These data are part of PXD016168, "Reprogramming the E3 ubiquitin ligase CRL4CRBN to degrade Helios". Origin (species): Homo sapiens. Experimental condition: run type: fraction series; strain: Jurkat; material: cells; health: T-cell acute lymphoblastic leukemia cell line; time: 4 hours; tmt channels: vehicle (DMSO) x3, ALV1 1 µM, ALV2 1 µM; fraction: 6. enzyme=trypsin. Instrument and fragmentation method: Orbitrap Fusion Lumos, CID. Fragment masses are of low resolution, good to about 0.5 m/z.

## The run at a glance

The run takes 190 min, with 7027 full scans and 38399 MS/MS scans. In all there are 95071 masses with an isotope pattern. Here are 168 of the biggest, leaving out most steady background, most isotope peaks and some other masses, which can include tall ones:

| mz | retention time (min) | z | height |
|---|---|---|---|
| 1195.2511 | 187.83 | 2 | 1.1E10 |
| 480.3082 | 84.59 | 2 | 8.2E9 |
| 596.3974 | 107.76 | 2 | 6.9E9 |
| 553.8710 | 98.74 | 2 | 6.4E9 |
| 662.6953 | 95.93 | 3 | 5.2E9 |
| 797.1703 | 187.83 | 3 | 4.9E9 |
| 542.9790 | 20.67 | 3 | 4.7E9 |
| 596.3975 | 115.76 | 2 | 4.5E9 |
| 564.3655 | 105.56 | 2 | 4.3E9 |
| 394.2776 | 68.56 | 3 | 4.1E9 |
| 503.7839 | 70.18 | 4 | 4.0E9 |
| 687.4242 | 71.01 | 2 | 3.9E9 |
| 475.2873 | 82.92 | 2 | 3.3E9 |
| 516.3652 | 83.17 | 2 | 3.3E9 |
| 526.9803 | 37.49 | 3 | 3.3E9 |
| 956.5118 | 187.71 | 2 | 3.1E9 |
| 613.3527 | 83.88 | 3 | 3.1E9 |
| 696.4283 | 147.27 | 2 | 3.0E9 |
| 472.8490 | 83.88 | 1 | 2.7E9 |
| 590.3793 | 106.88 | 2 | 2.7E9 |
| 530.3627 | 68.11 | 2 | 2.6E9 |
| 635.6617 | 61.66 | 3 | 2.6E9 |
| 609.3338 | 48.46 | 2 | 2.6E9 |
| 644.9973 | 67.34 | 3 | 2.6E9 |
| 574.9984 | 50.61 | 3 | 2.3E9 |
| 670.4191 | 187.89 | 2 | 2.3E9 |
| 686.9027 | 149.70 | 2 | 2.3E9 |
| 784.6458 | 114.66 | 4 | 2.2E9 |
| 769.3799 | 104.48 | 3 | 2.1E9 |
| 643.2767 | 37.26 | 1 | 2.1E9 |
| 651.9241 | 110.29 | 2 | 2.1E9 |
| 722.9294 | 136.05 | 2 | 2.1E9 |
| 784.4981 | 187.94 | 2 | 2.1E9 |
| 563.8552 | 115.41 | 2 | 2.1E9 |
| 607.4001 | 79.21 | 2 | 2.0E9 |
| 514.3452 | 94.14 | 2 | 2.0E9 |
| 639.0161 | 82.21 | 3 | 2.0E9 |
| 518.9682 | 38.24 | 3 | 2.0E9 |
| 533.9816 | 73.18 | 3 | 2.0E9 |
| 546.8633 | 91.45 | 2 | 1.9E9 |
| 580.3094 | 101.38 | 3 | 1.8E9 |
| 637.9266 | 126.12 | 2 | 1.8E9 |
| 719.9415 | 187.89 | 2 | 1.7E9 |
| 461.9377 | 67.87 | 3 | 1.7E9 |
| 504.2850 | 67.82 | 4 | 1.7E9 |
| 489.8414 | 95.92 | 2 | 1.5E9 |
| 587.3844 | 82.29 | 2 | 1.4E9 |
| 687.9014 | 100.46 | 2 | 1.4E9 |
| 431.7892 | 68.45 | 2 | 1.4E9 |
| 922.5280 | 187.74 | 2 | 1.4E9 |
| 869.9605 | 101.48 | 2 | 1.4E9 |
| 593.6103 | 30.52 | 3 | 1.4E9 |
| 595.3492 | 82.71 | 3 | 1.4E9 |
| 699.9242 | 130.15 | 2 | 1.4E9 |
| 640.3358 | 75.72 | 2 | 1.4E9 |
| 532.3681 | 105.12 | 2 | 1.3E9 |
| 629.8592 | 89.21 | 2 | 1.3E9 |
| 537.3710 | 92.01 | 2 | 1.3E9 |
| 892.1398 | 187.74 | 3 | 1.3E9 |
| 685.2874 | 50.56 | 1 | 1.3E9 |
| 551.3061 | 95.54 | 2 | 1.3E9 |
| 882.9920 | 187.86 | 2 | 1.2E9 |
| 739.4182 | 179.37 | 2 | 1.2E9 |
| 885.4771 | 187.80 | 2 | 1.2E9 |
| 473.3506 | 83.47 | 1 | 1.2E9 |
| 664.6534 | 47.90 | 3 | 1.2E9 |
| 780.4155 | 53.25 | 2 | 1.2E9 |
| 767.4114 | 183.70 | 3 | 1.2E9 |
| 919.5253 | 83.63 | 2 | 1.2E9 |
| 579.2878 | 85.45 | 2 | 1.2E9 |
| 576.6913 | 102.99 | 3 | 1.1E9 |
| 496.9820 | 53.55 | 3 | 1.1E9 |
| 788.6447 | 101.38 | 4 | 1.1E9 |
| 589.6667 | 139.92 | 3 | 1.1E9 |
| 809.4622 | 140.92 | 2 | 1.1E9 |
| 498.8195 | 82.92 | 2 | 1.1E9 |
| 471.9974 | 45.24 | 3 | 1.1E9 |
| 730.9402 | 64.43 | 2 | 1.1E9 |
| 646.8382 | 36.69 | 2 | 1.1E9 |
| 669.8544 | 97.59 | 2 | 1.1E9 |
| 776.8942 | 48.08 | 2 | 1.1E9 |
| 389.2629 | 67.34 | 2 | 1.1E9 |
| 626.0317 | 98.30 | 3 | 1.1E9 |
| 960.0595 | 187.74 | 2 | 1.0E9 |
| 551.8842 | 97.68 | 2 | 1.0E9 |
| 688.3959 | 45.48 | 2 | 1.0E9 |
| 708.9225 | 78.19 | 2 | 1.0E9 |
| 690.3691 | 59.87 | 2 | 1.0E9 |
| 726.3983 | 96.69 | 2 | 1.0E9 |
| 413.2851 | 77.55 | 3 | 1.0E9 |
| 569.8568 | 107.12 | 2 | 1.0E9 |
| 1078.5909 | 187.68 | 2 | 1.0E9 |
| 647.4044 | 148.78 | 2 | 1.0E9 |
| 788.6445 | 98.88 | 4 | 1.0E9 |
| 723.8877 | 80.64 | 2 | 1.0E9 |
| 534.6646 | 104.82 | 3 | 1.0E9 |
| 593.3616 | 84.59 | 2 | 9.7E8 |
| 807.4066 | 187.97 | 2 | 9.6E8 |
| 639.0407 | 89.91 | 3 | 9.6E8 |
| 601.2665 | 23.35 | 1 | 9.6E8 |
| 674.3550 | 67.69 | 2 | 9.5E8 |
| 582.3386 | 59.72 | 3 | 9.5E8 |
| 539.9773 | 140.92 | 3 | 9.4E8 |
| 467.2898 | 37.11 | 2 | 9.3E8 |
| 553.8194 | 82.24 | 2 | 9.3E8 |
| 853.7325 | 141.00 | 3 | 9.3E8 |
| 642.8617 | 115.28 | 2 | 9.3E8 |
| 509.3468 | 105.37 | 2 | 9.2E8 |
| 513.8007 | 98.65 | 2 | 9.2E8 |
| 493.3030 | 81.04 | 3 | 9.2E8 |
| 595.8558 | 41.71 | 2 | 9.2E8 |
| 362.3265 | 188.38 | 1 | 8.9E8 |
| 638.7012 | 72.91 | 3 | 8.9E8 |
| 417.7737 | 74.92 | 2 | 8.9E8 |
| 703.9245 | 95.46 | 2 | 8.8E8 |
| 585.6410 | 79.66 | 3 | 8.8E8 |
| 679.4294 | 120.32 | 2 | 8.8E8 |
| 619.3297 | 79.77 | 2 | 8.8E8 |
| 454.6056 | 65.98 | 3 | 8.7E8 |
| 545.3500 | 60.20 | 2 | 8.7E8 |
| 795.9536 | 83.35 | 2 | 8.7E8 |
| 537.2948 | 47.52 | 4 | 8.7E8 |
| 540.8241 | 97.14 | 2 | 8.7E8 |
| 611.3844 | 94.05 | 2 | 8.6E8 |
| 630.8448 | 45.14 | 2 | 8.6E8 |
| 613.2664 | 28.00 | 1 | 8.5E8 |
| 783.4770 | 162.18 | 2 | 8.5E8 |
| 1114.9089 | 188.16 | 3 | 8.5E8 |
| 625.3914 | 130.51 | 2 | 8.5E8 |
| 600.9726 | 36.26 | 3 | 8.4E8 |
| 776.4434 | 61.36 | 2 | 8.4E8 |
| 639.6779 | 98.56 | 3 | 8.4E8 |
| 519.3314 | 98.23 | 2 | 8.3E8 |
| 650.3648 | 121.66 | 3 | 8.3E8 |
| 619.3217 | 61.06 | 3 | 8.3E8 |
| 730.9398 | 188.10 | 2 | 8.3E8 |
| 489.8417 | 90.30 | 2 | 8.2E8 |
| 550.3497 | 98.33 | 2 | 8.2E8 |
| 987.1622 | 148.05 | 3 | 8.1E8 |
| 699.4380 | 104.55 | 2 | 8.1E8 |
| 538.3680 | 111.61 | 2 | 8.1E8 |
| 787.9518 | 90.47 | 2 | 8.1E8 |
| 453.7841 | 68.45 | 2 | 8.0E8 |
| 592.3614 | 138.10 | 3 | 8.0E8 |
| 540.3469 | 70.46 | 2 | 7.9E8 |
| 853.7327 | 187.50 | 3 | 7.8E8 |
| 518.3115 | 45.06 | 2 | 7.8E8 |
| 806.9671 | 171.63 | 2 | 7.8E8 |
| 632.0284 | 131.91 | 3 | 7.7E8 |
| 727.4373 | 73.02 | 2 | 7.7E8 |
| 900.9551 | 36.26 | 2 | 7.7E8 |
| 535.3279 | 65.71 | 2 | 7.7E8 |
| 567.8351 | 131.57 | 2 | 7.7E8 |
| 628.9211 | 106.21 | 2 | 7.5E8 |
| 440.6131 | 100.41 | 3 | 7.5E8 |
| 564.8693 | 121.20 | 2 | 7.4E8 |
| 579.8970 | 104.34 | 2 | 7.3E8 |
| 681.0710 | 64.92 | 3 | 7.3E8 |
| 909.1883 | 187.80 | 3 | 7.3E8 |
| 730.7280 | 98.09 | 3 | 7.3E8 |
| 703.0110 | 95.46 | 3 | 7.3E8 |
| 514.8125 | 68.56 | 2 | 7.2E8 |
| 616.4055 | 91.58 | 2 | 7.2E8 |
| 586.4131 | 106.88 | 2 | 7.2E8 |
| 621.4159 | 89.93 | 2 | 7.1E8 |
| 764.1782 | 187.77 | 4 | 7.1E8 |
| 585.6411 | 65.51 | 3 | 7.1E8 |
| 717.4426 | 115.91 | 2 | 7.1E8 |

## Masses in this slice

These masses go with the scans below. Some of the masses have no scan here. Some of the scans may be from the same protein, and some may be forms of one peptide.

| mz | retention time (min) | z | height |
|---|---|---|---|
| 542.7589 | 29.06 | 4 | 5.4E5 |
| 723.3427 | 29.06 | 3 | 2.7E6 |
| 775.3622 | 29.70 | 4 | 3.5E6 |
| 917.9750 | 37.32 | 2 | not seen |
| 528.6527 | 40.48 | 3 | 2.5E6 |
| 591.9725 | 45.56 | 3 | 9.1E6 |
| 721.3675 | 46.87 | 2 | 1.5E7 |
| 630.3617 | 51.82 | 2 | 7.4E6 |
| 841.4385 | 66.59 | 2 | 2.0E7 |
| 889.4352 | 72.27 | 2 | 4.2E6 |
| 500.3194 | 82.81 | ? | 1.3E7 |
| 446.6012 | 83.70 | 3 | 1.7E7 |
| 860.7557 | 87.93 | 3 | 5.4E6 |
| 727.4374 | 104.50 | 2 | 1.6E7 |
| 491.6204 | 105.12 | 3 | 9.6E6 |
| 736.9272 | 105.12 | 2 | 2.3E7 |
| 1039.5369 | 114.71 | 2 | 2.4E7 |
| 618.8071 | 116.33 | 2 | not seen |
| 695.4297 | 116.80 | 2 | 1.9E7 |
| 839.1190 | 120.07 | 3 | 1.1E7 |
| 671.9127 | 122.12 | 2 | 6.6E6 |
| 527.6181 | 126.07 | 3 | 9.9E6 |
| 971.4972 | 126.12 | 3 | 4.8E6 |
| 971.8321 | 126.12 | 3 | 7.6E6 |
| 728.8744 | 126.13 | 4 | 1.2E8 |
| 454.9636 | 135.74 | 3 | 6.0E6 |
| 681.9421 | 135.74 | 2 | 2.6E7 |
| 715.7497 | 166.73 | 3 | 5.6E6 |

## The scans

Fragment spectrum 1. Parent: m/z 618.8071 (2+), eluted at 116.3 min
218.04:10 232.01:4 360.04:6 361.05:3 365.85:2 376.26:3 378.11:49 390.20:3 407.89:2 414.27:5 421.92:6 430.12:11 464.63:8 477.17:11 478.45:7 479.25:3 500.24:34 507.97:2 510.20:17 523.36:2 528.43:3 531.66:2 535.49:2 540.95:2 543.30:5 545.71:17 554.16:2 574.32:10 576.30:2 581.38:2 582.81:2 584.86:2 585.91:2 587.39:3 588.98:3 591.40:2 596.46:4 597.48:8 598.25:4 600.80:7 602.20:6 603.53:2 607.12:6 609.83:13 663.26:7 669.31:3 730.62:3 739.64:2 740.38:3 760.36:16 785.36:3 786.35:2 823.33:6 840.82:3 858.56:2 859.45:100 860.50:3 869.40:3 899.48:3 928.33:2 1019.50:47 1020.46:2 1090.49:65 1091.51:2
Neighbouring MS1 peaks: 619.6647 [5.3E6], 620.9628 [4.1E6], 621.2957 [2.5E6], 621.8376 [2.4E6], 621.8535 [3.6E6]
Explained peaks:
ion	m/z
b5	859.45
b7	1090.49
y3	378.11
b6	1019.50
b4	760.36
precursor-H2O²⁺	609.83
y4	477.17
b3	574.32
y2	218.04
y5	663.26
y3-H2O	360.04
y6	823.33
b2	414.27
b5+i	860.50
b6+i	1020.46
b7+i	1091.51
Best candidate: [+229.1629]-ALC[+57.0215]WVC[+57.0215]AQ (high)
Protein: E3 ubiquitin-protein ligase TRIM21 (TRIM21, P19474)

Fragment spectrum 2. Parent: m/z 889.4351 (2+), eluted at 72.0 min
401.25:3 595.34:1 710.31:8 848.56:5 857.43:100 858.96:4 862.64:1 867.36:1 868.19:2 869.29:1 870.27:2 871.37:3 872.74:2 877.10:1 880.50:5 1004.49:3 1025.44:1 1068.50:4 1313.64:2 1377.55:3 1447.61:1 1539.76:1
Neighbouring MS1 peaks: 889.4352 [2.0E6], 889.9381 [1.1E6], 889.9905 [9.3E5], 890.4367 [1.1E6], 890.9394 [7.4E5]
Explained peaks:
ion	m/z
b4	710.31
precursor-H2O²⁺	880.50
y8	1068.50
y3	401.25
b9	1377.55
y11	1447.61
b3	595.34
Best candidate: [+229.1629]-TTYDQM[+15.9949]YNDLLR (fairly high)
Protein: RNA polymerase II subunit A C-terminal domain phosphatase SSU72 (SSU72, Q9NP77)

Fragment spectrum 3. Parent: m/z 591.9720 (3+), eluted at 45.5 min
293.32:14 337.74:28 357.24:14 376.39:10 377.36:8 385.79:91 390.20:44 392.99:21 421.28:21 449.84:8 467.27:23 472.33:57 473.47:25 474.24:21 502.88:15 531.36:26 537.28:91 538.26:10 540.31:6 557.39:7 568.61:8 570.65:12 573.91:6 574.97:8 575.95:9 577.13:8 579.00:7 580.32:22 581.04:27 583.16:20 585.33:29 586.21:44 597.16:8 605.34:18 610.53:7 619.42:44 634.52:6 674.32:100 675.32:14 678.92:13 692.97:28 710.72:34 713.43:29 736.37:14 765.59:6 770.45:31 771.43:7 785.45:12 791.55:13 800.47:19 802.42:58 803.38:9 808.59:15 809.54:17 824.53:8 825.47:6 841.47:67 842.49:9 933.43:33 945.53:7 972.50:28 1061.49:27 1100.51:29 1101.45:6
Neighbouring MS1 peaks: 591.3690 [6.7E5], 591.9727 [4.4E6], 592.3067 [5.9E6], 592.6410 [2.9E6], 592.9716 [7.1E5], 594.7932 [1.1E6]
Explained peaks:
ion	m/z
y5	674.32
b5²⁺	385.79
y4	537.28
b6	841.47
y6	802.42
b2	472.33
y3	390.20
b9²⁺	619.42
precursor-H2O³⁺	586.21
y7	933.43
b5	770.45
b3	585.33
b8	1100.51
b4	713.43
b10²⁺	692.97
y5²⁺	337.74
b7	972.50
y9	1061.49
y9²⁺	531.36
b2+i	473.47
y7²⁺	467.27
b6²⁺	421.28
b12²⁺	800.47
y8²⁺	502.88
b11²⁺	736.37
y5+i	675.32
b12-H2O²⁺	791.55
y4+i	538.26
b6+i	842.49
y6+i	803.38
b6-NH3	824.53
a3	557.39
b9-H2O²⁺	610.53
b5+i	771.43
b8+i	1101.45
Best candidate: [+229.1629]-NQLQGAMQHFSQR (high)
Protein: NEDD4-like E3 ubiquitin-protein ligase WWP2 (WWP2, O00308)

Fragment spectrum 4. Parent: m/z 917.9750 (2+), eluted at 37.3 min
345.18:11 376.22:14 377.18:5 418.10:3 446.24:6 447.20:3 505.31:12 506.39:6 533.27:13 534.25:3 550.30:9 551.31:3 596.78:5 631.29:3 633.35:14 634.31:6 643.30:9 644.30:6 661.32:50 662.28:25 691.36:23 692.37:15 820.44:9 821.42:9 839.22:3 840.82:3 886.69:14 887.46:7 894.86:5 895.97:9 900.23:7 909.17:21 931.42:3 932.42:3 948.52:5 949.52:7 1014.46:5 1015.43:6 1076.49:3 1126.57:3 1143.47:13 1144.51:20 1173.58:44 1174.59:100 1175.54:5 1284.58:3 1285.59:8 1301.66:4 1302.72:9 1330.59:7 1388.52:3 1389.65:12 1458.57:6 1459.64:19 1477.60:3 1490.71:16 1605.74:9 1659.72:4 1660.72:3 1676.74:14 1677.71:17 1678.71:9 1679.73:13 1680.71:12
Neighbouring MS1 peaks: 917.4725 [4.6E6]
Explained peaks:
ion	m/z
b4	661.32
y7	1173.58
b4+i	662.28
y3	691.36
a4	633.35
y1	376.22
b8	1143.47
b3	533.27
y2 or a3	505.31
b1	345.18
b4-H2O	643.30
y4	820.44
b10	1458.57
b2	446.24
b7	1014.46
y5	948.52
y5-NH3	931.42
a2	418.10
y8-NH3	1284.58
b3+i	534.25
y6	1076.49
b8-NH3	1126.57
Best candidate: [+229.1629]-DTSQPQQEWEK[+229.1629] via the M+1 peak (fairly high)
Protein: FK506-binding protein-like (FKBPL, Q9UIM3)

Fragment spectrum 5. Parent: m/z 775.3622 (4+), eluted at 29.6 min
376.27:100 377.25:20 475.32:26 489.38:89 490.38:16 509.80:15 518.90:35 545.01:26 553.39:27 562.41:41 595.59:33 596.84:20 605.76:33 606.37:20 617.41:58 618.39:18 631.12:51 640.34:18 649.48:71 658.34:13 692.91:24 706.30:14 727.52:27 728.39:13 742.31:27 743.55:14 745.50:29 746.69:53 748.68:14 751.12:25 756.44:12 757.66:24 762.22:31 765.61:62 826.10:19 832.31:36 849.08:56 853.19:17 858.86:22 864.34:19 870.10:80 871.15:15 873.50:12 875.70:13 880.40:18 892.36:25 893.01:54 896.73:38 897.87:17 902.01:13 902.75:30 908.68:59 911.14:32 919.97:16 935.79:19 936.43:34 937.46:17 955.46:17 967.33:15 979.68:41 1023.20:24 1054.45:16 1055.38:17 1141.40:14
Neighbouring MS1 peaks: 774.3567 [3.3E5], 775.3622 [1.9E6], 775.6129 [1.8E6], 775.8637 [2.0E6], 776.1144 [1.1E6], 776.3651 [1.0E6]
Explained peaks:
ion	m/z
y1	376.27
y2	489.38
y12²⁺	765.61
y3	617.41
y13²⁺	849.08
y9²⁺	631.12
y16²⁺	979.68
y15²⁺	936.43
y8²⁺	595.59
b16-H2O²⁺	911.14
y4	745.50
y4-H2O	727.52
y7²⁺	545.01
y14²⁺	892.36
precursor-H3PO4⁴⁺	751.12
b12-H2O²⁺	692.91
y17²⁺	1023.20
y3+i	618.39
b6	880.40
b17²⁺	955.46
b8	1054.45
y2+i	490.38
b16²⁺	919.97
b7	967.33
b9	1141.40
b4	706.30
y4-H2O+i	728.39
y5	873.50
Best candidate: [+229.1629]-M[+15.9949]AEESSSSSSSSS[+79.9663]PTAATSQQQQLK[+229.1629] (very low) / [+229.1629]-M[+15.9949]AEESSSSS[+79.9663]SSSSPTAATSQQQQLK[+229.1629] (very low) / [+229.1629]-M[+15.9949]AEESSSSSS[+79.9663]SSSPTAATSQQQQLK[+229.1629] (very low) / [+229.1629]-M[+15.9949]AEESSSS[+79.9663]SSSSSPTAATSQQQQLK[+229.1629] (very low)
Protein: Cullin-4B (CUL4B, Q13620), if the peptide is right

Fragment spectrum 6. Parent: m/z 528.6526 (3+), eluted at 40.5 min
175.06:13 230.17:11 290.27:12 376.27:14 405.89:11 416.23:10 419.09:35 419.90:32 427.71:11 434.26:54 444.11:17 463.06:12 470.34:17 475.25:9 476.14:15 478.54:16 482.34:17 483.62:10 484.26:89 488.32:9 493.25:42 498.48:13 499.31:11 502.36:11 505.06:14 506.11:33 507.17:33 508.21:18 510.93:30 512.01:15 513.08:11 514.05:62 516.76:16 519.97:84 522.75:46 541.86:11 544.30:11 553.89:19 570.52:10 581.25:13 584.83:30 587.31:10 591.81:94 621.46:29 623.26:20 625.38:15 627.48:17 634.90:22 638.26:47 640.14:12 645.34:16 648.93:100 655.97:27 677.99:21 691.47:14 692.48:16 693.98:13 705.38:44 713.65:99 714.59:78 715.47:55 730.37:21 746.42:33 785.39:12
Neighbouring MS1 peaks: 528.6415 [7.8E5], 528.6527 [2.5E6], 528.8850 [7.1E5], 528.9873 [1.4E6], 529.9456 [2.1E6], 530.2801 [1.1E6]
Explained peaks:
ion	m/z
b9²⁺	648.93
precursor-H2O³⁺	522.75
b10²⁺	705.38
y6	746.42
b8²⁺	584.83
y10²⁺	621.46
b2-NH3	482.34
b6²⁺	470.34
b4-NH3	692.48
y5	645.34
b4-H2O	691.47
y1	175.06
y4	544.30
y3	416.23
Best candidate: [+229.1629]-IRPLETTQQIR (high)
Protein: Fanconi anemia group J protein (BRIP1, Q9BX63)

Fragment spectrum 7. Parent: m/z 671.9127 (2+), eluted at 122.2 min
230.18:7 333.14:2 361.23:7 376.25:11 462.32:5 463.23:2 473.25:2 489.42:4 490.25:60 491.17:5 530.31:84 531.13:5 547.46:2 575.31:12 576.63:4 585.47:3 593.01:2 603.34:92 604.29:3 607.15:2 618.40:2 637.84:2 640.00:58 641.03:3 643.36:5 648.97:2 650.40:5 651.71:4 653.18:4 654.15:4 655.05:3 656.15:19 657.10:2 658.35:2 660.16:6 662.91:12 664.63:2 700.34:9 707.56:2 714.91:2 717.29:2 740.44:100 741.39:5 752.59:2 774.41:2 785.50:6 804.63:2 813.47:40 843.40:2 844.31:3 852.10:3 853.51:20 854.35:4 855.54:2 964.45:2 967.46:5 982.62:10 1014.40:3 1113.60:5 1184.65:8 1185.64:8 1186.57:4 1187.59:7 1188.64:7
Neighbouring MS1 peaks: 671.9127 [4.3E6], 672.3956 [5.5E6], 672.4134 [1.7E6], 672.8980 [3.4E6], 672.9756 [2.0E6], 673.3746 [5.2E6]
Explained peaks:
ion	m/z
y5	740.44
b3	603.34
y3	530.31
b2	490.25
b5	813.47
y6	853.51
a3	575.31
precursor-H2O²⁺	662.91
y1	376.25
y7	982.62
b4	700.34
b1	361.23
a5	785.50
b2+i	491.17
y3+i	531.13
b7	967.46
a2	462.32
y4	643.36
y5+i	741.39
y6+i	854.35
b3+i	604.29
a1	333.14
Best candidate: [+229.1629]-MEIPIPGK[+229.1629] (high)
Protein: Meiosis regulator and mRNA stability factor 1 (MARF1, Q9Y4F3)

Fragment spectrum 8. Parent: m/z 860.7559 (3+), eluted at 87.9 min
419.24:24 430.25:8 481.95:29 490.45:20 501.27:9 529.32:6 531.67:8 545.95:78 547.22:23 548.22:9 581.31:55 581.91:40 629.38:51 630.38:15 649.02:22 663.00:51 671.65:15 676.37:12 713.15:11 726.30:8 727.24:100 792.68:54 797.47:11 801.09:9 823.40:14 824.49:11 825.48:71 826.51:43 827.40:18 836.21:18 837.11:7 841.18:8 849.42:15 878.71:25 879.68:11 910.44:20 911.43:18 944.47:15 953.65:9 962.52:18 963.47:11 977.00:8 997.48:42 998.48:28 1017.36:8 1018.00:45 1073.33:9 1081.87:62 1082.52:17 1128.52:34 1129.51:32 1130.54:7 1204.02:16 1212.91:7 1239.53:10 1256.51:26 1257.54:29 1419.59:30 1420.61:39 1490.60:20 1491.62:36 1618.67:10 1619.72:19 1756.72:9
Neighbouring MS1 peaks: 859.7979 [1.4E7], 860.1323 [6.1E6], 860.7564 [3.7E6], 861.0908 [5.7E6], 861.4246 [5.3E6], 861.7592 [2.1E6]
Explained peaks:
ion	m/z
b11²⁺	727.24
b8²⁺	545.95
b6	825.48
b17²⁺	1081.87
b9²⁺	581.31
b12²⁺	792.68
b4	629.38
b10²⁺	663.00
b6+i	826.51
y8	997.48
y9	1128.52
y11	1419.59
b7²⁺	481.95
y8+i	998.48
y10	1256.51
y14²⁺	878.71
y3	419.24
y4	547.22
y7	910.44
y12	1490.60
b13²⁺	836.21
b7	962.52
b19²⁺	1204.02
b4+i	630.38
y6	823.40
y5	676.37
a6	797.47
b7+i	963.47
y13	1618.67
y10-NH3	1239.53
b3	501.27
y13-H2O²⁺	801.09
y4+i	548.22
b16²⁺	1017.36
b5	726.30
b2	430.25
y4-H2O	529.32
Best candidate: [+229.1629]-AEAQPVHQAYQMSSFEQPFR (high)
Protein: Zinc finger protein 148 (ZNF148, Q9UQR1)

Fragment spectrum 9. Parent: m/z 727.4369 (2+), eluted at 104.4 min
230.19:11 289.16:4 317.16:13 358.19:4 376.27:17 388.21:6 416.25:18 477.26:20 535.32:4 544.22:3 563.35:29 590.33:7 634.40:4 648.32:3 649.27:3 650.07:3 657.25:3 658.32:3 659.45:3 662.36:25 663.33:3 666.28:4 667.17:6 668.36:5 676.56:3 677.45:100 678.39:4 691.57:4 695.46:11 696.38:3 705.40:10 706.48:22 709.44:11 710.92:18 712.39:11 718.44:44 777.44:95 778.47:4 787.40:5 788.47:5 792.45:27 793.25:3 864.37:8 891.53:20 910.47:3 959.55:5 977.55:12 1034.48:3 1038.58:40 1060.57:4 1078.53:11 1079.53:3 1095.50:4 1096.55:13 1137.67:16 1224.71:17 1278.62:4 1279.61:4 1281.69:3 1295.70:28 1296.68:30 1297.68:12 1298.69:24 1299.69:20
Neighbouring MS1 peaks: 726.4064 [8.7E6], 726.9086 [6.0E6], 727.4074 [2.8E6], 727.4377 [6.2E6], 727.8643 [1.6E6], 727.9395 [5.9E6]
Explained peaks:
ion	m/z
y4	677.45
b5	777.44
precursor-H2O²⁺	718.44
y7	1038.58
b3	563.35
y5	792.45
b4	662.36
y2	477.26
y6	891.53
b2	416.25
y1	376.27
y8	1137.67
b1	317.16
b7	977.55
b8	1078.53
b6	864.37
y3	590.33
b7-H2O	959.55
b5+i	778.47
y4+i	678.39
a1	289.16
a4	634.40
b8-H2O	1060.57
a3	535.32
y1-H2O	358.19
y4-H2O	659.45
y5+i	793.25
b8+i	1079.53
b4+i	663.33
Best candidate: [+229.1629]-SVFVDSLTK[+229.1629] (high)
Protein: Filamin-A (FLNA, P21333)

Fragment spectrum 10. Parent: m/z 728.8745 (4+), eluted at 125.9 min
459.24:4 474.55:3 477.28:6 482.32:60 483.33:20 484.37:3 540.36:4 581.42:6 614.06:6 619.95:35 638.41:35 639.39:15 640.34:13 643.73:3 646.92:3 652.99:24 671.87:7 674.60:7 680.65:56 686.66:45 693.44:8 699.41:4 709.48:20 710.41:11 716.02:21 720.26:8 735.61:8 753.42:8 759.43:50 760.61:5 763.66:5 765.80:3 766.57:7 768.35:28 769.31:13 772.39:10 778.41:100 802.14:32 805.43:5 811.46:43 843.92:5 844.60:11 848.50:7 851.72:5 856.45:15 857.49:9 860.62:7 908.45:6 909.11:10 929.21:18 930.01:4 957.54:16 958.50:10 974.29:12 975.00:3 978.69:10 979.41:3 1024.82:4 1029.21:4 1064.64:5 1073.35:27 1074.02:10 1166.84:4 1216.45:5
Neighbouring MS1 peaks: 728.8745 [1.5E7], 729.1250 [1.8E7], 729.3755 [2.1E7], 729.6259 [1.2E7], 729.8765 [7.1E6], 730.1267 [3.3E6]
Explained peaks:
ion	m/z
b19³⁺	778.41
y4	482.32
b18³⁺	759.43
b16³⁺	686.66
b14³⁺	619.95
y6	638.41
b12-H2O²⁺	802.14
b4	768.35
y20²⁺	1073.35
b15³⁺	652.99
y20³⁺	716.02
y7	709.48
y4+i	483.33
b14²⁺	929.21
y9	957.54
y6+i	639.39
y8	856.45
b4+i	769.31
y18²⁺	974.29
y7+i	710.41
y9+i	958.50
b15²⁺	978.69
y8+i	857.49
b17³⁺	735.61
b13²⁺	860.62
y17²⁺	908.45
y5	581.42
b2	477.28
y16²⁺	843.92
b2-H2O	459.24
b16²⁺	1029.21
y12²⁺	646.92
Best candidate: [+229.1629]-C[+57.0215]SYQPTMEGVHTVHVTFAGVPIPR (high)
Protein: Filamin-A (FLNA, P21333)

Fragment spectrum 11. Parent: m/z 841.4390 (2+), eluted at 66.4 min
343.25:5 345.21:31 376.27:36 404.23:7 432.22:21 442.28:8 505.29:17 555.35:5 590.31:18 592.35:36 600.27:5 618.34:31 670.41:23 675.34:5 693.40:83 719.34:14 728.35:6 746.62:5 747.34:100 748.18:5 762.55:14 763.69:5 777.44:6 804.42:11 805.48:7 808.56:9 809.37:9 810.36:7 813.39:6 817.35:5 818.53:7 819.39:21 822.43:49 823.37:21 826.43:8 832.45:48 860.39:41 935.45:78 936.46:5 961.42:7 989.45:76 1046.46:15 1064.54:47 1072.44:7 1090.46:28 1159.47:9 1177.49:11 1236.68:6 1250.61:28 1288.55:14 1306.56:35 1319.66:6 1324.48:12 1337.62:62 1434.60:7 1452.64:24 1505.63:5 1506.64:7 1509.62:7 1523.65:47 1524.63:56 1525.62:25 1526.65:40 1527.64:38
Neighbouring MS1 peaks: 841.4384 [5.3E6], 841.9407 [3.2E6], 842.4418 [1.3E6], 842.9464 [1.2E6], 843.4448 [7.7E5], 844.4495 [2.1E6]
Explained peaks:
ion	m/z
b4	747.34
y4	693.40
y6	935.45
b6	989.45
y9	1337.62
y5	822.43
precursor-H2O²⁺	832.45
y7	1064.54
b5	860.39
y1	376.27
y3	592.35
b9	1306.56
b1	345.21
b3	618.34
y8	1250.61
b7	1090.46
y5+i	823.37
b2	432.22
a3	590.31
y2	505.29
y7-H2O	1046.46
b9-H2O	1288.55
a4	719.34
b8	1177.49
y5-H2O	804.42
b8-H2O	1159.47
a2	404.23
a6	961.42
b7-H2O	1072.44
y9-H2O	1319.66
b3-H2O	600.27
b4+i	748.18
y4-H2O	675.34
y6+i	936.46
Best candidate: [+229.1629]-DSWELETSEK[+229.1629] (high)
Protein: FK506-binding protein-like (FKBPL, Q9UIM3)

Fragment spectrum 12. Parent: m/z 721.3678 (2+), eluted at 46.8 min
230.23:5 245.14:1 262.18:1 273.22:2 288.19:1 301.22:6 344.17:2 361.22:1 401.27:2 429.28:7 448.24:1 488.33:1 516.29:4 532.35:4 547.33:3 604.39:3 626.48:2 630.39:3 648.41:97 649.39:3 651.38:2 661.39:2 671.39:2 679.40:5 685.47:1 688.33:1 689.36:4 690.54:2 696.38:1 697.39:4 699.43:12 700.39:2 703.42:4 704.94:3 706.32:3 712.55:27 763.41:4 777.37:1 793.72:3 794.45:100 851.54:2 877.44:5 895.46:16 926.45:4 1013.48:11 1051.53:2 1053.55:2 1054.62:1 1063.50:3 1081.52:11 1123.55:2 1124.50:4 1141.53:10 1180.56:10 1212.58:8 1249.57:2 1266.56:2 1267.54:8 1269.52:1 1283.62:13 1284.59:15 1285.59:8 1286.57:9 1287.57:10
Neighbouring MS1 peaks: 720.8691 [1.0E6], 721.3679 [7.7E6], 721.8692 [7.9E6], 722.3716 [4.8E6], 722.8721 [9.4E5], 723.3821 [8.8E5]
Explained peaks:
ion	m/z
b5	794.45
y5	648.41
precursor-H2O²⁺	712.55
b6	895.46
y8	1013.48
b7	1081.52
b8	1180.56
y9	1141.53
b9	1267.54
b2	429.28
b1	301.22
b4	679.40
b6-H2O	877.44
y7	926.45
b3	516.29
y9-NH3	1124.50
y6	763.41
y5-H2O	630.39
y4	547.33
y5+i	649.39
b7-H2O	1063.50
b9-H2O	1249.57
y9-H2O	1123.55
a1	273.22
a7	1053.55
b4-H2O	661.39
a2	401.27
b5-NH3	777.37
a3	488.33
y3	361.22
y2	262.18
Best candidate: [+229.1629]-AQSYDTWVSR (high)
Protein: Lysine-specific demethylase 5A (KDM5A, P29375)

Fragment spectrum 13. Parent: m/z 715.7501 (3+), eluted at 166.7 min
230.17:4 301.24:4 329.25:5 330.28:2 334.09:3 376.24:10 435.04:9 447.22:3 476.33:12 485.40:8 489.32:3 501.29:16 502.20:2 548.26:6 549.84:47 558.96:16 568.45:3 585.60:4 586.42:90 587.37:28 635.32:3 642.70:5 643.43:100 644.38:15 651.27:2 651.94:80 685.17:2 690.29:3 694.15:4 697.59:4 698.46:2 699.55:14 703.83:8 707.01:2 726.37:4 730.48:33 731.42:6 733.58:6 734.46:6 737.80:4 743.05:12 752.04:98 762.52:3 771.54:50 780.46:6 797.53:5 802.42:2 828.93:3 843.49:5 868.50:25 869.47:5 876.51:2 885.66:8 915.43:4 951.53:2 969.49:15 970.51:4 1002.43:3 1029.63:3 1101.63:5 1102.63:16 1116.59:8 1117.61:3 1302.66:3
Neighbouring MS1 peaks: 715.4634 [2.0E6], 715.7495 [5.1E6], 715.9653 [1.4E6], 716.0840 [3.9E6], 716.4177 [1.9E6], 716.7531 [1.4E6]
Explained peaks:
ion	m/z
y4	643.43
b13²⁺	752.04
y3	586.42
b11²⁺	651.94
b14-H2O²⁺	771.54
b9-H2O²⁺	549.84
y5	730.48
b7	868.50
b9²⁺	558.96
b3	501.29
y4+i	644.38
b8	969.49
b12-H2O²⁺	699.55
b13-H2O²⁺	743.05
b8-H2O²⁺	476.33
y1	376.24
b7²⁺	435.04
b9	1116.59
b16²⁺	885.66
b8²⁺	485.40
y5+i	731.42
b7+i	869.47
y6	843.49
b6	797.53
b5	726.37
b8+i	970.51
b1	301.24
y8	1029.63
b9+i	1117.61
y3-H2O	568.45
y2	489.32
b15²⁺	828.93
b11	1302.66
b8-H2O	951.53
b16-H2O²⁺	876.51
b3+i	502.20
Best candidate: [+229.1629]-ASLPQAATFGELSGPLK[+229.1629] (high)
Protein: Genetic suppressor element 1 (GSE1, Q14687)

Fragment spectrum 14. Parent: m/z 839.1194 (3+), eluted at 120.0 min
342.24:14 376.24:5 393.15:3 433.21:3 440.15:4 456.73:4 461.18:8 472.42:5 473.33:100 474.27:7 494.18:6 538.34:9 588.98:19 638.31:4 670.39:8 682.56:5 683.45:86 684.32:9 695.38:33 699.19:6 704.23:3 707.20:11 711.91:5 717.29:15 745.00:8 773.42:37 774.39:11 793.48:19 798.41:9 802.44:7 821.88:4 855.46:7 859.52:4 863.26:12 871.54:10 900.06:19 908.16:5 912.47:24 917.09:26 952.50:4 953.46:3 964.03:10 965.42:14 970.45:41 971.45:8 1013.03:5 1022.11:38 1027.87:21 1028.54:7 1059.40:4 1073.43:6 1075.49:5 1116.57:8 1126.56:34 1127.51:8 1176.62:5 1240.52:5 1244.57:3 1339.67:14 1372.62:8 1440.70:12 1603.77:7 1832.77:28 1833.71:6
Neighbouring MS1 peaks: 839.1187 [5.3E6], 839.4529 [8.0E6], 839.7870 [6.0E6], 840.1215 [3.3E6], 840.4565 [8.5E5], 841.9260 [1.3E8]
Explained peaks:
ion	m/z
y2	473.33
y4	683.45
b9	970.45
b20²⁺	1022.11
y13²⁺	773.42
b11	1126.56
y11²⁺	695.38
b18	1832.77
b18²⁺	917.09
y7	912.47
y18²⁺	1027.87
b15-H2O²⁺	793.48
y16²⁺	900.06
y9²⁺	588.98
b6	717.29
y4²⁺	342.24
b19²⁺	965.42
b13	1339.67
b14	1440.70
y15²⁺ or b8	871.54
y17²⁺	964.03
y8²⁺	538.34
y5	798.41
y4+i	684.32
b4	461.18
y11-NH3	1372.62
b13²⁺	670.39
y12²⁺	745.00
b11+i	1127.51
b9+i	971.45
y6	855.46
b15²⁺	802.44
b15	1603.77
y2+i	474.27
b18+i	1833.71
y8	1075.49
b20-H2O²⁺	1013.03
y1	376.24
b14-H2O²⁺	711.91
b12	1240.52
b18-H2O²⁺	908.16
b9-H2O	952.50
b16-H2O²⁺	821.88
y7²⁺	456.73
y10²⁺	638.31
b17²⁺	859.52
a4	433.21
Best candidate: YTPVQQGPVGVNVTYGGDPIPK[+229.1629] (high)
Protein: Filamin-A (FLNA, P21333)

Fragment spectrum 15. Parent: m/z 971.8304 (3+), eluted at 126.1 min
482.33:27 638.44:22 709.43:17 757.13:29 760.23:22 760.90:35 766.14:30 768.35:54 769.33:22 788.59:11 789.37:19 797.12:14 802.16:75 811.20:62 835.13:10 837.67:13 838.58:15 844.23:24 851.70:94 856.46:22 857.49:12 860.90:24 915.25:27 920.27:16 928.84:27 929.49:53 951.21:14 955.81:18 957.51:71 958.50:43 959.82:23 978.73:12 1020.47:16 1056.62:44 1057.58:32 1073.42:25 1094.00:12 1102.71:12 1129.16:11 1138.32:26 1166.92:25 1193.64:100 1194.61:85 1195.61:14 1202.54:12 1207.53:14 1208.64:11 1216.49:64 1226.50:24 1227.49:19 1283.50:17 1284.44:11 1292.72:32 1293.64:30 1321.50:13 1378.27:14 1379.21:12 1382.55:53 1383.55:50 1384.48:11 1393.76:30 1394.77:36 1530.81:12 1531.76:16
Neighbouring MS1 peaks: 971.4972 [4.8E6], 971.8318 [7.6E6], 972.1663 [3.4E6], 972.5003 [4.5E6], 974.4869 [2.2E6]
Explained peaks:
ion	m/z
y11	1193.64
y11+i	1194.61
y9	957.51
b20²⁺	1216.49
b12²⁺ or b20³⁺	811.20
b4	768.35
b10	1382.55
b10+i	1383.55
y10	1056.62
y9+i	958.50
y12	1292.72
y10+i	1057.58
y13	1393.76
y12+i	1293.64
y14²⁺	766.14
b14²⁺	928.84
y4	482.33
b18²⁺	1138.32
y20²⁺	1073.42
b13²⁺	860.90
y16²⁺	844.23
b8	1226.50
b4+i	769.33
y8	856.46
y6	638.44
b11²⁺	760.23
b8+i	1227.49
b9	1283.50
y7	709.43
b15²⁺	978.73
y8+i	857.49
y14	1530.81
b17²⁺	1102.71
b9+i	1284.44
b18-H2O²⁺	1129.16
y16-H2O²⁺	835.13
Best candidate: [+229.1629]-C[+57.0215]SYQPTMEGVHTVHVTFAGVPIPR via the M+1 peak (fairly high) / [+229.1629]-C[+57.0215]SYQ[+0.9840]PTMEGVHTVHVTFAGVPIPR (very low)
Protein: Filamin-A (FLNA, P21333)

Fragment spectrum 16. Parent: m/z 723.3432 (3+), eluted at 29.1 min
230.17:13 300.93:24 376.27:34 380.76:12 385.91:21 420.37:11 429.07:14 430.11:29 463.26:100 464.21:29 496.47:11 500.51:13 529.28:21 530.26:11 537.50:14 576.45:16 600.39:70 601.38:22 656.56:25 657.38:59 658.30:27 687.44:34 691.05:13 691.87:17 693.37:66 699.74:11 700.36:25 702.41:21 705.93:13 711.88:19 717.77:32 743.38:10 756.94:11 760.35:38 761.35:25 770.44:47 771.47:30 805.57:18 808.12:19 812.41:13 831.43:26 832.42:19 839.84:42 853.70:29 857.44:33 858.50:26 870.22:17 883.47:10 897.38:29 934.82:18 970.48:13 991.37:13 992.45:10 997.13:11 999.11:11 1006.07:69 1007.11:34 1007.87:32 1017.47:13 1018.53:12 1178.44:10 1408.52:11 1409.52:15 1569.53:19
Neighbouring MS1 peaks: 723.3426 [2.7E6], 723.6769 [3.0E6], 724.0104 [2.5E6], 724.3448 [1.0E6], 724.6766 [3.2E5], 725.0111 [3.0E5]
Explained peaks:
ion	m/z
y2	463.26
y3	600.39
b4	657.38
b5	770.44
y4	760.35
y1	376.27
b6	857.44
b5+i	771.47
b12²⁺	853.70
b2	430.11
y2+i	464.21
b4+i	658.30
y5	831.43
y8²⁺	656.56
y3²⁺	300.93
y3+i	601.38
b5²⁺	385.91
b3	529.28
y13²⁺	934.82
y12²⁺	870.22
y7²⁺	576.45
b7	1017.47
y6	991.37
y4²⁺	380.76
y9²⁺	699.74
y6²⁺	496.47
b10	1408.52
y6+i	992.45
y4-NH3	743.38
Best candidate: [+229.1629]-AEVQLSC[+57.0215]C[+57.0215]C[+57.0215]AC[+57.0215]HSK[+229.1629] (high)
Protein: Fanconi anemia group J protein (BRIP1, Q9BX63)

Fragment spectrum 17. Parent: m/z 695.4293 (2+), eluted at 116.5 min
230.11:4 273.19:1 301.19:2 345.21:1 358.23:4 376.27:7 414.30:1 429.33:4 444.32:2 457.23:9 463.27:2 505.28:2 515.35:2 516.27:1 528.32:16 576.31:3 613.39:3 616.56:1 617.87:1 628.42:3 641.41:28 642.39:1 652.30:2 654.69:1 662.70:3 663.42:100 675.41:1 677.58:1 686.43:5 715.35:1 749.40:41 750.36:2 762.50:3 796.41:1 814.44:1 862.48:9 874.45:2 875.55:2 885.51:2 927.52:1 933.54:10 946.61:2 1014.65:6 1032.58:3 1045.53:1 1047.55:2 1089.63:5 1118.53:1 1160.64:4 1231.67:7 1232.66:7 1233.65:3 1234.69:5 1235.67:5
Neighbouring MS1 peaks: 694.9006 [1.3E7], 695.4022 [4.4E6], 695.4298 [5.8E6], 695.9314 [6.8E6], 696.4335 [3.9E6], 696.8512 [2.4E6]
Explained peaks:
ion	m/z
y4	749.40
b5	641.41
b4	528.32
y6	933.54
b3	457.23
y5	862.48
y1	376.27
y8	1089.63
precursor-H2O²⁺	686.43
a3	429.33
a5	613.39
y7	1032.58
b1	301.19
y2	505.28
y4+i	750.36
b7	885.51
b5+i	642.39
Best candidate: [+229.1629]-AGVALPFEK[+229.1629] (high)
Protein: NEDD4-like E3 ubiquitin-protein ligase WWP2 (WWP2, O00308)

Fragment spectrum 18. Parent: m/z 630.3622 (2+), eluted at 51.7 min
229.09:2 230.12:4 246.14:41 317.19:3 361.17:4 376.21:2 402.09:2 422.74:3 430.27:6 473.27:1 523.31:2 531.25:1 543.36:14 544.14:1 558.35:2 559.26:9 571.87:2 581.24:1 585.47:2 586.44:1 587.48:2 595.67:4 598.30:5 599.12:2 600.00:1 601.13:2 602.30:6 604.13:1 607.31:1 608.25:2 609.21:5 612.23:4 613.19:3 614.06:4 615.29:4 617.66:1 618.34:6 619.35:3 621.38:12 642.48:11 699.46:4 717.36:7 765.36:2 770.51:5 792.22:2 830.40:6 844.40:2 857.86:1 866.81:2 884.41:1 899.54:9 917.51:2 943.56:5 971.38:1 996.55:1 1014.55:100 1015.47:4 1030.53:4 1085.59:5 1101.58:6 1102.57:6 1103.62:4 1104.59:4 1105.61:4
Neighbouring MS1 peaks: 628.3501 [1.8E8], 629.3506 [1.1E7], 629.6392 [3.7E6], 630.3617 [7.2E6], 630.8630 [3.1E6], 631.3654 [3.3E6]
Explained peaks:
ion	m/z
b8	1014.55
y2	246.14
b3	543.36
precursor-H2O²⁺	621.38
b4	642.48
b7	899.54
y7	717.36
y8	830.40
y6	618.34
b2	430.27
b6	770.51
y9	943.56
b9	1085.59
b5	699.46
b8+i	1015.47
y3	361.17
b1	317.19
y6+i	619.35
y2-NH3	229.09
Best candidate: [+229.1629]-SLLVGAEDAR (high)
Protein: BBSome complex member BBS2 (BBS2, Q9BXC9)

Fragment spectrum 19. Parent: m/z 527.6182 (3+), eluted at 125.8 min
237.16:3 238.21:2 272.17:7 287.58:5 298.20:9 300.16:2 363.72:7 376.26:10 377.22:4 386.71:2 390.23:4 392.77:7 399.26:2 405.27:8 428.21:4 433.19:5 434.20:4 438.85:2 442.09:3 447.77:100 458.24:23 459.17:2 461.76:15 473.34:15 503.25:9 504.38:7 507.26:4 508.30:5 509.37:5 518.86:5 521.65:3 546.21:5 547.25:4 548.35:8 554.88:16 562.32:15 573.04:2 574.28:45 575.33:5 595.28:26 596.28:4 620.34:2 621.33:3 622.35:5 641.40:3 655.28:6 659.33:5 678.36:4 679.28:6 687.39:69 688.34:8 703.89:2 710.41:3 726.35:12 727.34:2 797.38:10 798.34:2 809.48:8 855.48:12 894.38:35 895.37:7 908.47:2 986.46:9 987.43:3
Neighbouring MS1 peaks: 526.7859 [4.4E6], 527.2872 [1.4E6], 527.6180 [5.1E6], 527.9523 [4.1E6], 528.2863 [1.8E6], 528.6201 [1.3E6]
Explained peaks:
ion	m/z
y7²⁺	447.77
b4	687.39
b3	574.28
y7	894.38
y4	595.28
y3	458.24
b8²⁺	562.32
y5	726.35
b6	855.48
y6	797.38
b2	503.25
b7	986.46
y4²⁺	298.20
b4+i	688.34
y7+i	895.37
y5²⁺	363.72
y2	272.17
b9²⁺	655.28
b3+i	575.33
b1	390.23
b6²⁺	428.21
b7+i	987.43
y3+i	459.17
y6²⁺	399.26
y6+i	798.34
b10²⁺	703.89
y5+i	727.34
Best candidate: [+229.1629]-C[+57.0215]LALPAMHWPR (high)
Protein: Genetic suppressor element 1 (GSE1, Q14687)

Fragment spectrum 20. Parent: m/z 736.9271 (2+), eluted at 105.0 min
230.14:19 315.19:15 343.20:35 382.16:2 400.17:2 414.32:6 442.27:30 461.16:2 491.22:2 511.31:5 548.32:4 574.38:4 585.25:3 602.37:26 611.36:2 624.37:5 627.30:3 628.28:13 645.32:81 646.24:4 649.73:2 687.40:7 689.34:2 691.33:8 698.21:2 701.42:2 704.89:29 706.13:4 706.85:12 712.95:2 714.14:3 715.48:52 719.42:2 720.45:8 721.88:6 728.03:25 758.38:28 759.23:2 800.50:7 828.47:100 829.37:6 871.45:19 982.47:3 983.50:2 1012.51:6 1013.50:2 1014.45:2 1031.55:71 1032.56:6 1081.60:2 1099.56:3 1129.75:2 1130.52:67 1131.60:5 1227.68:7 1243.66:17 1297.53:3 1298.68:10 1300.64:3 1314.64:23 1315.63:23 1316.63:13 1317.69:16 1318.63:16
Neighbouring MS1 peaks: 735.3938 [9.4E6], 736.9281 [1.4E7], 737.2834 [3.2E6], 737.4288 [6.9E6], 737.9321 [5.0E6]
Explained peaks:
ion	m/z
b5	828.47
y6	645.32
y9	1031.55
y10	1130.52
b4	715.48
b1	343.20
b2	442.27
y7	758.38
b3	602.37
precursor-H2O²⁺	728.03
y8	871.45
a1	315.19
y6-NH3	628.28
b10	1298.68
a5	800.50
a4	687.40
b9	1227.68
a2	414.32
b7	1012.51
b5+i	829.37
y9+i	1032.56
y10+i	1131.60
y5	548.32
a3	574.38
y6+i	646.24
b3-NH3	585.25
y6-H2O	627.30
b8	1099.56
y7+i	759.23
y9-NH3	1014.45
b8-H2O	1081.60
y4	461.16
Best candidate: [+229.1629]-LVC[+57.0215]LLPSSQAR (high)
Protein: Meiosis regulator and mRNA stability factor 1 (MARF1, Q9Y4F3)

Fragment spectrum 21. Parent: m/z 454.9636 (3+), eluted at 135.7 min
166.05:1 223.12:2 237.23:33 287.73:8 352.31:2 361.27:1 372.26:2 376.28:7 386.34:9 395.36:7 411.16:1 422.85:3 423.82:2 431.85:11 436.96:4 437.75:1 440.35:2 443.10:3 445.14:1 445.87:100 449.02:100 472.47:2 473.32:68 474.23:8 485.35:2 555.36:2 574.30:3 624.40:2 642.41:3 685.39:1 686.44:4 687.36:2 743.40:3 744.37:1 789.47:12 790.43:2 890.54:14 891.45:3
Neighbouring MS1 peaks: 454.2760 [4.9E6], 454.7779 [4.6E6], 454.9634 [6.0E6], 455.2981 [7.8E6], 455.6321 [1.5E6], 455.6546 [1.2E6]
Explained peaks:
ion	m/z
precursor-H2O³⁺	449.02
b6²⁺	445.87
y2	473.32
y2²⁺	237.23
b6	890.54
b5	789.47
b5-H2O²⁺	386.34
y3²⁺	287.73
y2+i	474.23
y1	376.28
b5²⁺	395.36
b6-H2O²⁺	436.96
b6+i	891.45
b4	642.41
y3	574.30
y4-H2O²⁺	352.31
b3	555.36
Best candidate: [+229.1629]-IIVSFTPK[+229.1629] (high)
Protein: Meiosis regulator and mRNA stability factor 1 (MARF1, Q9Y4F3)

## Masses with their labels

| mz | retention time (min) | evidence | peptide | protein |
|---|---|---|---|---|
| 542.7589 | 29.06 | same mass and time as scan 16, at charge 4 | [+229.1629]-AEVQLSC[+57.0215]C[+57.0215]C[+57.0215]AC[+57.0215]HSK[+229.1629] | BRIP1 |
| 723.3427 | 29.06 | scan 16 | [+229.1629]-AEVQLSC[+57.0215]C[+57.0215]C[+57.0215]AC[+57.0215]HSK[+229.1629] | BRIP1 |
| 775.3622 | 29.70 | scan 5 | [+229.1629]-M[+15.9949]AEESSSSSSSSS[+79.9663]PTAATSQQQQLK[+229.1629] (only a guess) | CUL4B, if the peptide is right |
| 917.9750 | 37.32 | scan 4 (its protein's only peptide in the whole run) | [+229.1629]-DTSQPQQEWEK[+229.1629] via the M+1 peak | FKBPL (rests on one peptide) |
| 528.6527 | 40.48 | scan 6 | [+229.1629]-IRPLETTQQIR | BRIP1 |
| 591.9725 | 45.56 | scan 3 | [+229.1629]-NQLQGAMQHFSQR | WWP2 |
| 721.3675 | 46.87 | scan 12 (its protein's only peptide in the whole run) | [+229.1629]-AQSYDTWVSR | KDM5A (rests on one peptide) |
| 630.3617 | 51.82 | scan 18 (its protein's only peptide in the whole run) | [+229.1629]-SLLVGAEDAR | BBS2 (rests on one peptide) |
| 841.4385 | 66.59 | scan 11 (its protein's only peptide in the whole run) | [+229.1629]-DSWELETSEK[+229.1629] | FKBPL (rests on one peptide) |
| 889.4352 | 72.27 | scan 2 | [+229.1629]-TTYDQM[+15.9949]YNDLLR | SSU72 |
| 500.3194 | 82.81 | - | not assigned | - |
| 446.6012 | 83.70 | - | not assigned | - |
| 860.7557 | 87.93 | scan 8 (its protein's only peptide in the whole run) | [+229.1629]-AEAQPVHQAYQMSSFEQPFR | ZNF148 (rests on one peptide) |
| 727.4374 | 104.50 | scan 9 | [+229.1629]-SVFVDSLTK[+229.1629] | FLNA |
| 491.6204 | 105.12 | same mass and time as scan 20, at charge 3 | [+229.1629]-LVC[+57.0215]LLPSSQAR | MARF1 |
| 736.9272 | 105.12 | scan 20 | [+229.1629]-LVC[+57.0215]LLPSSQAR | MARF1 |
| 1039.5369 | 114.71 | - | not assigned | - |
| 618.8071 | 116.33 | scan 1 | [+229.1629]-ALC[+57.0215]WVC[+57.0215]AQ | TRIM21 |
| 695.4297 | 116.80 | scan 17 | [+229.1629]-AGVALPFEK[+229.1629] | WWP2 |
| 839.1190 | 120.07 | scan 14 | YTPVQQGPVGVNVTYGGDPIPK[+229.1629] | FLNA |
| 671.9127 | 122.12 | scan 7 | [+229.1629]-MEIPIPGK[+229.1629] | MARF1 |
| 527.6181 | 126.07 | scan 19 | [+229.1629]-C[+57.0215]LALPAMHWPR | GSE1 |
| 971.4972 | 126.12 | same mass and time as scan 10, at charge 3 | [+229.1629]-C[+57.0215]SYQPTMEGVHTVHVTFAGVPIPR | FLNA |
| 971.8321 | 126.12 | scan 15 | [+229.1629]-C[+57.0215]SYQPTMEGVHTVHVTFAGVPIPR via the M+1 peak | FLNA |
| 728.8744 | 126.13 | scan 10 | [+229.1629]-C[+57.0215]SYQPTMEGVHTVHVTFAGVPIPR | FLNA |
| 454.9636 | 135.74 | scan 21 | [+229.1629]-IIVSFTPK[+229.1629] | MARF1 |
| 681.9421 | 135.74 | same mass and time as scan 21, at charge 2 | [+229.1629]-IIVSFTPK[+229.1629] | MARF1 |
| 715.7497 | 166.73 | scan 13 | [+229.1629]-ASLPQAATFGELSGPLK[+229.1629] | GSE1 |

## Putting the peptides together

- Scans 3 and 17: 2 peptides of NEDD4-like E3 ubiquitin-protein ligase WWP2 (WWP2, O00308). These scans cover residues 9-17 and 377-389 of its 870 residues.
- Scans 4 and 11: 2 peptides of FK506-binding protein-like (FKBPL, Q9UIM3). These scans cover residues 13-23 and 197-206 of its 349 residues.
- Scans 6 and 16: 2 peptides of Fanconi anemia group J protein (BRIP1, Q9BX63). These scans cover residues 80-93 and 161-171 of its 1249 residues.
- Scans 7, 20 and 21: 3 peptides of Meiosis regulator and mRNA stability factor 1 (MARF1, Q9Y4F3). These scans cover residues 578-585, 934-944 and 1672-1679 of its 1742 residues.
- Scans 9, 10, 14 and 15: 3 peptides of Filamin-A (FLNA, P21333). These scans cover residues 444-467, 937-958 and 2532-2540 of its 2647 residues.
- Scans 13 and 19: 2 peptides of Genetic suppressor element 1 (GSE1, Q14687). These scans cover residues 691-707 and 1199-1209 of its 1217 residues.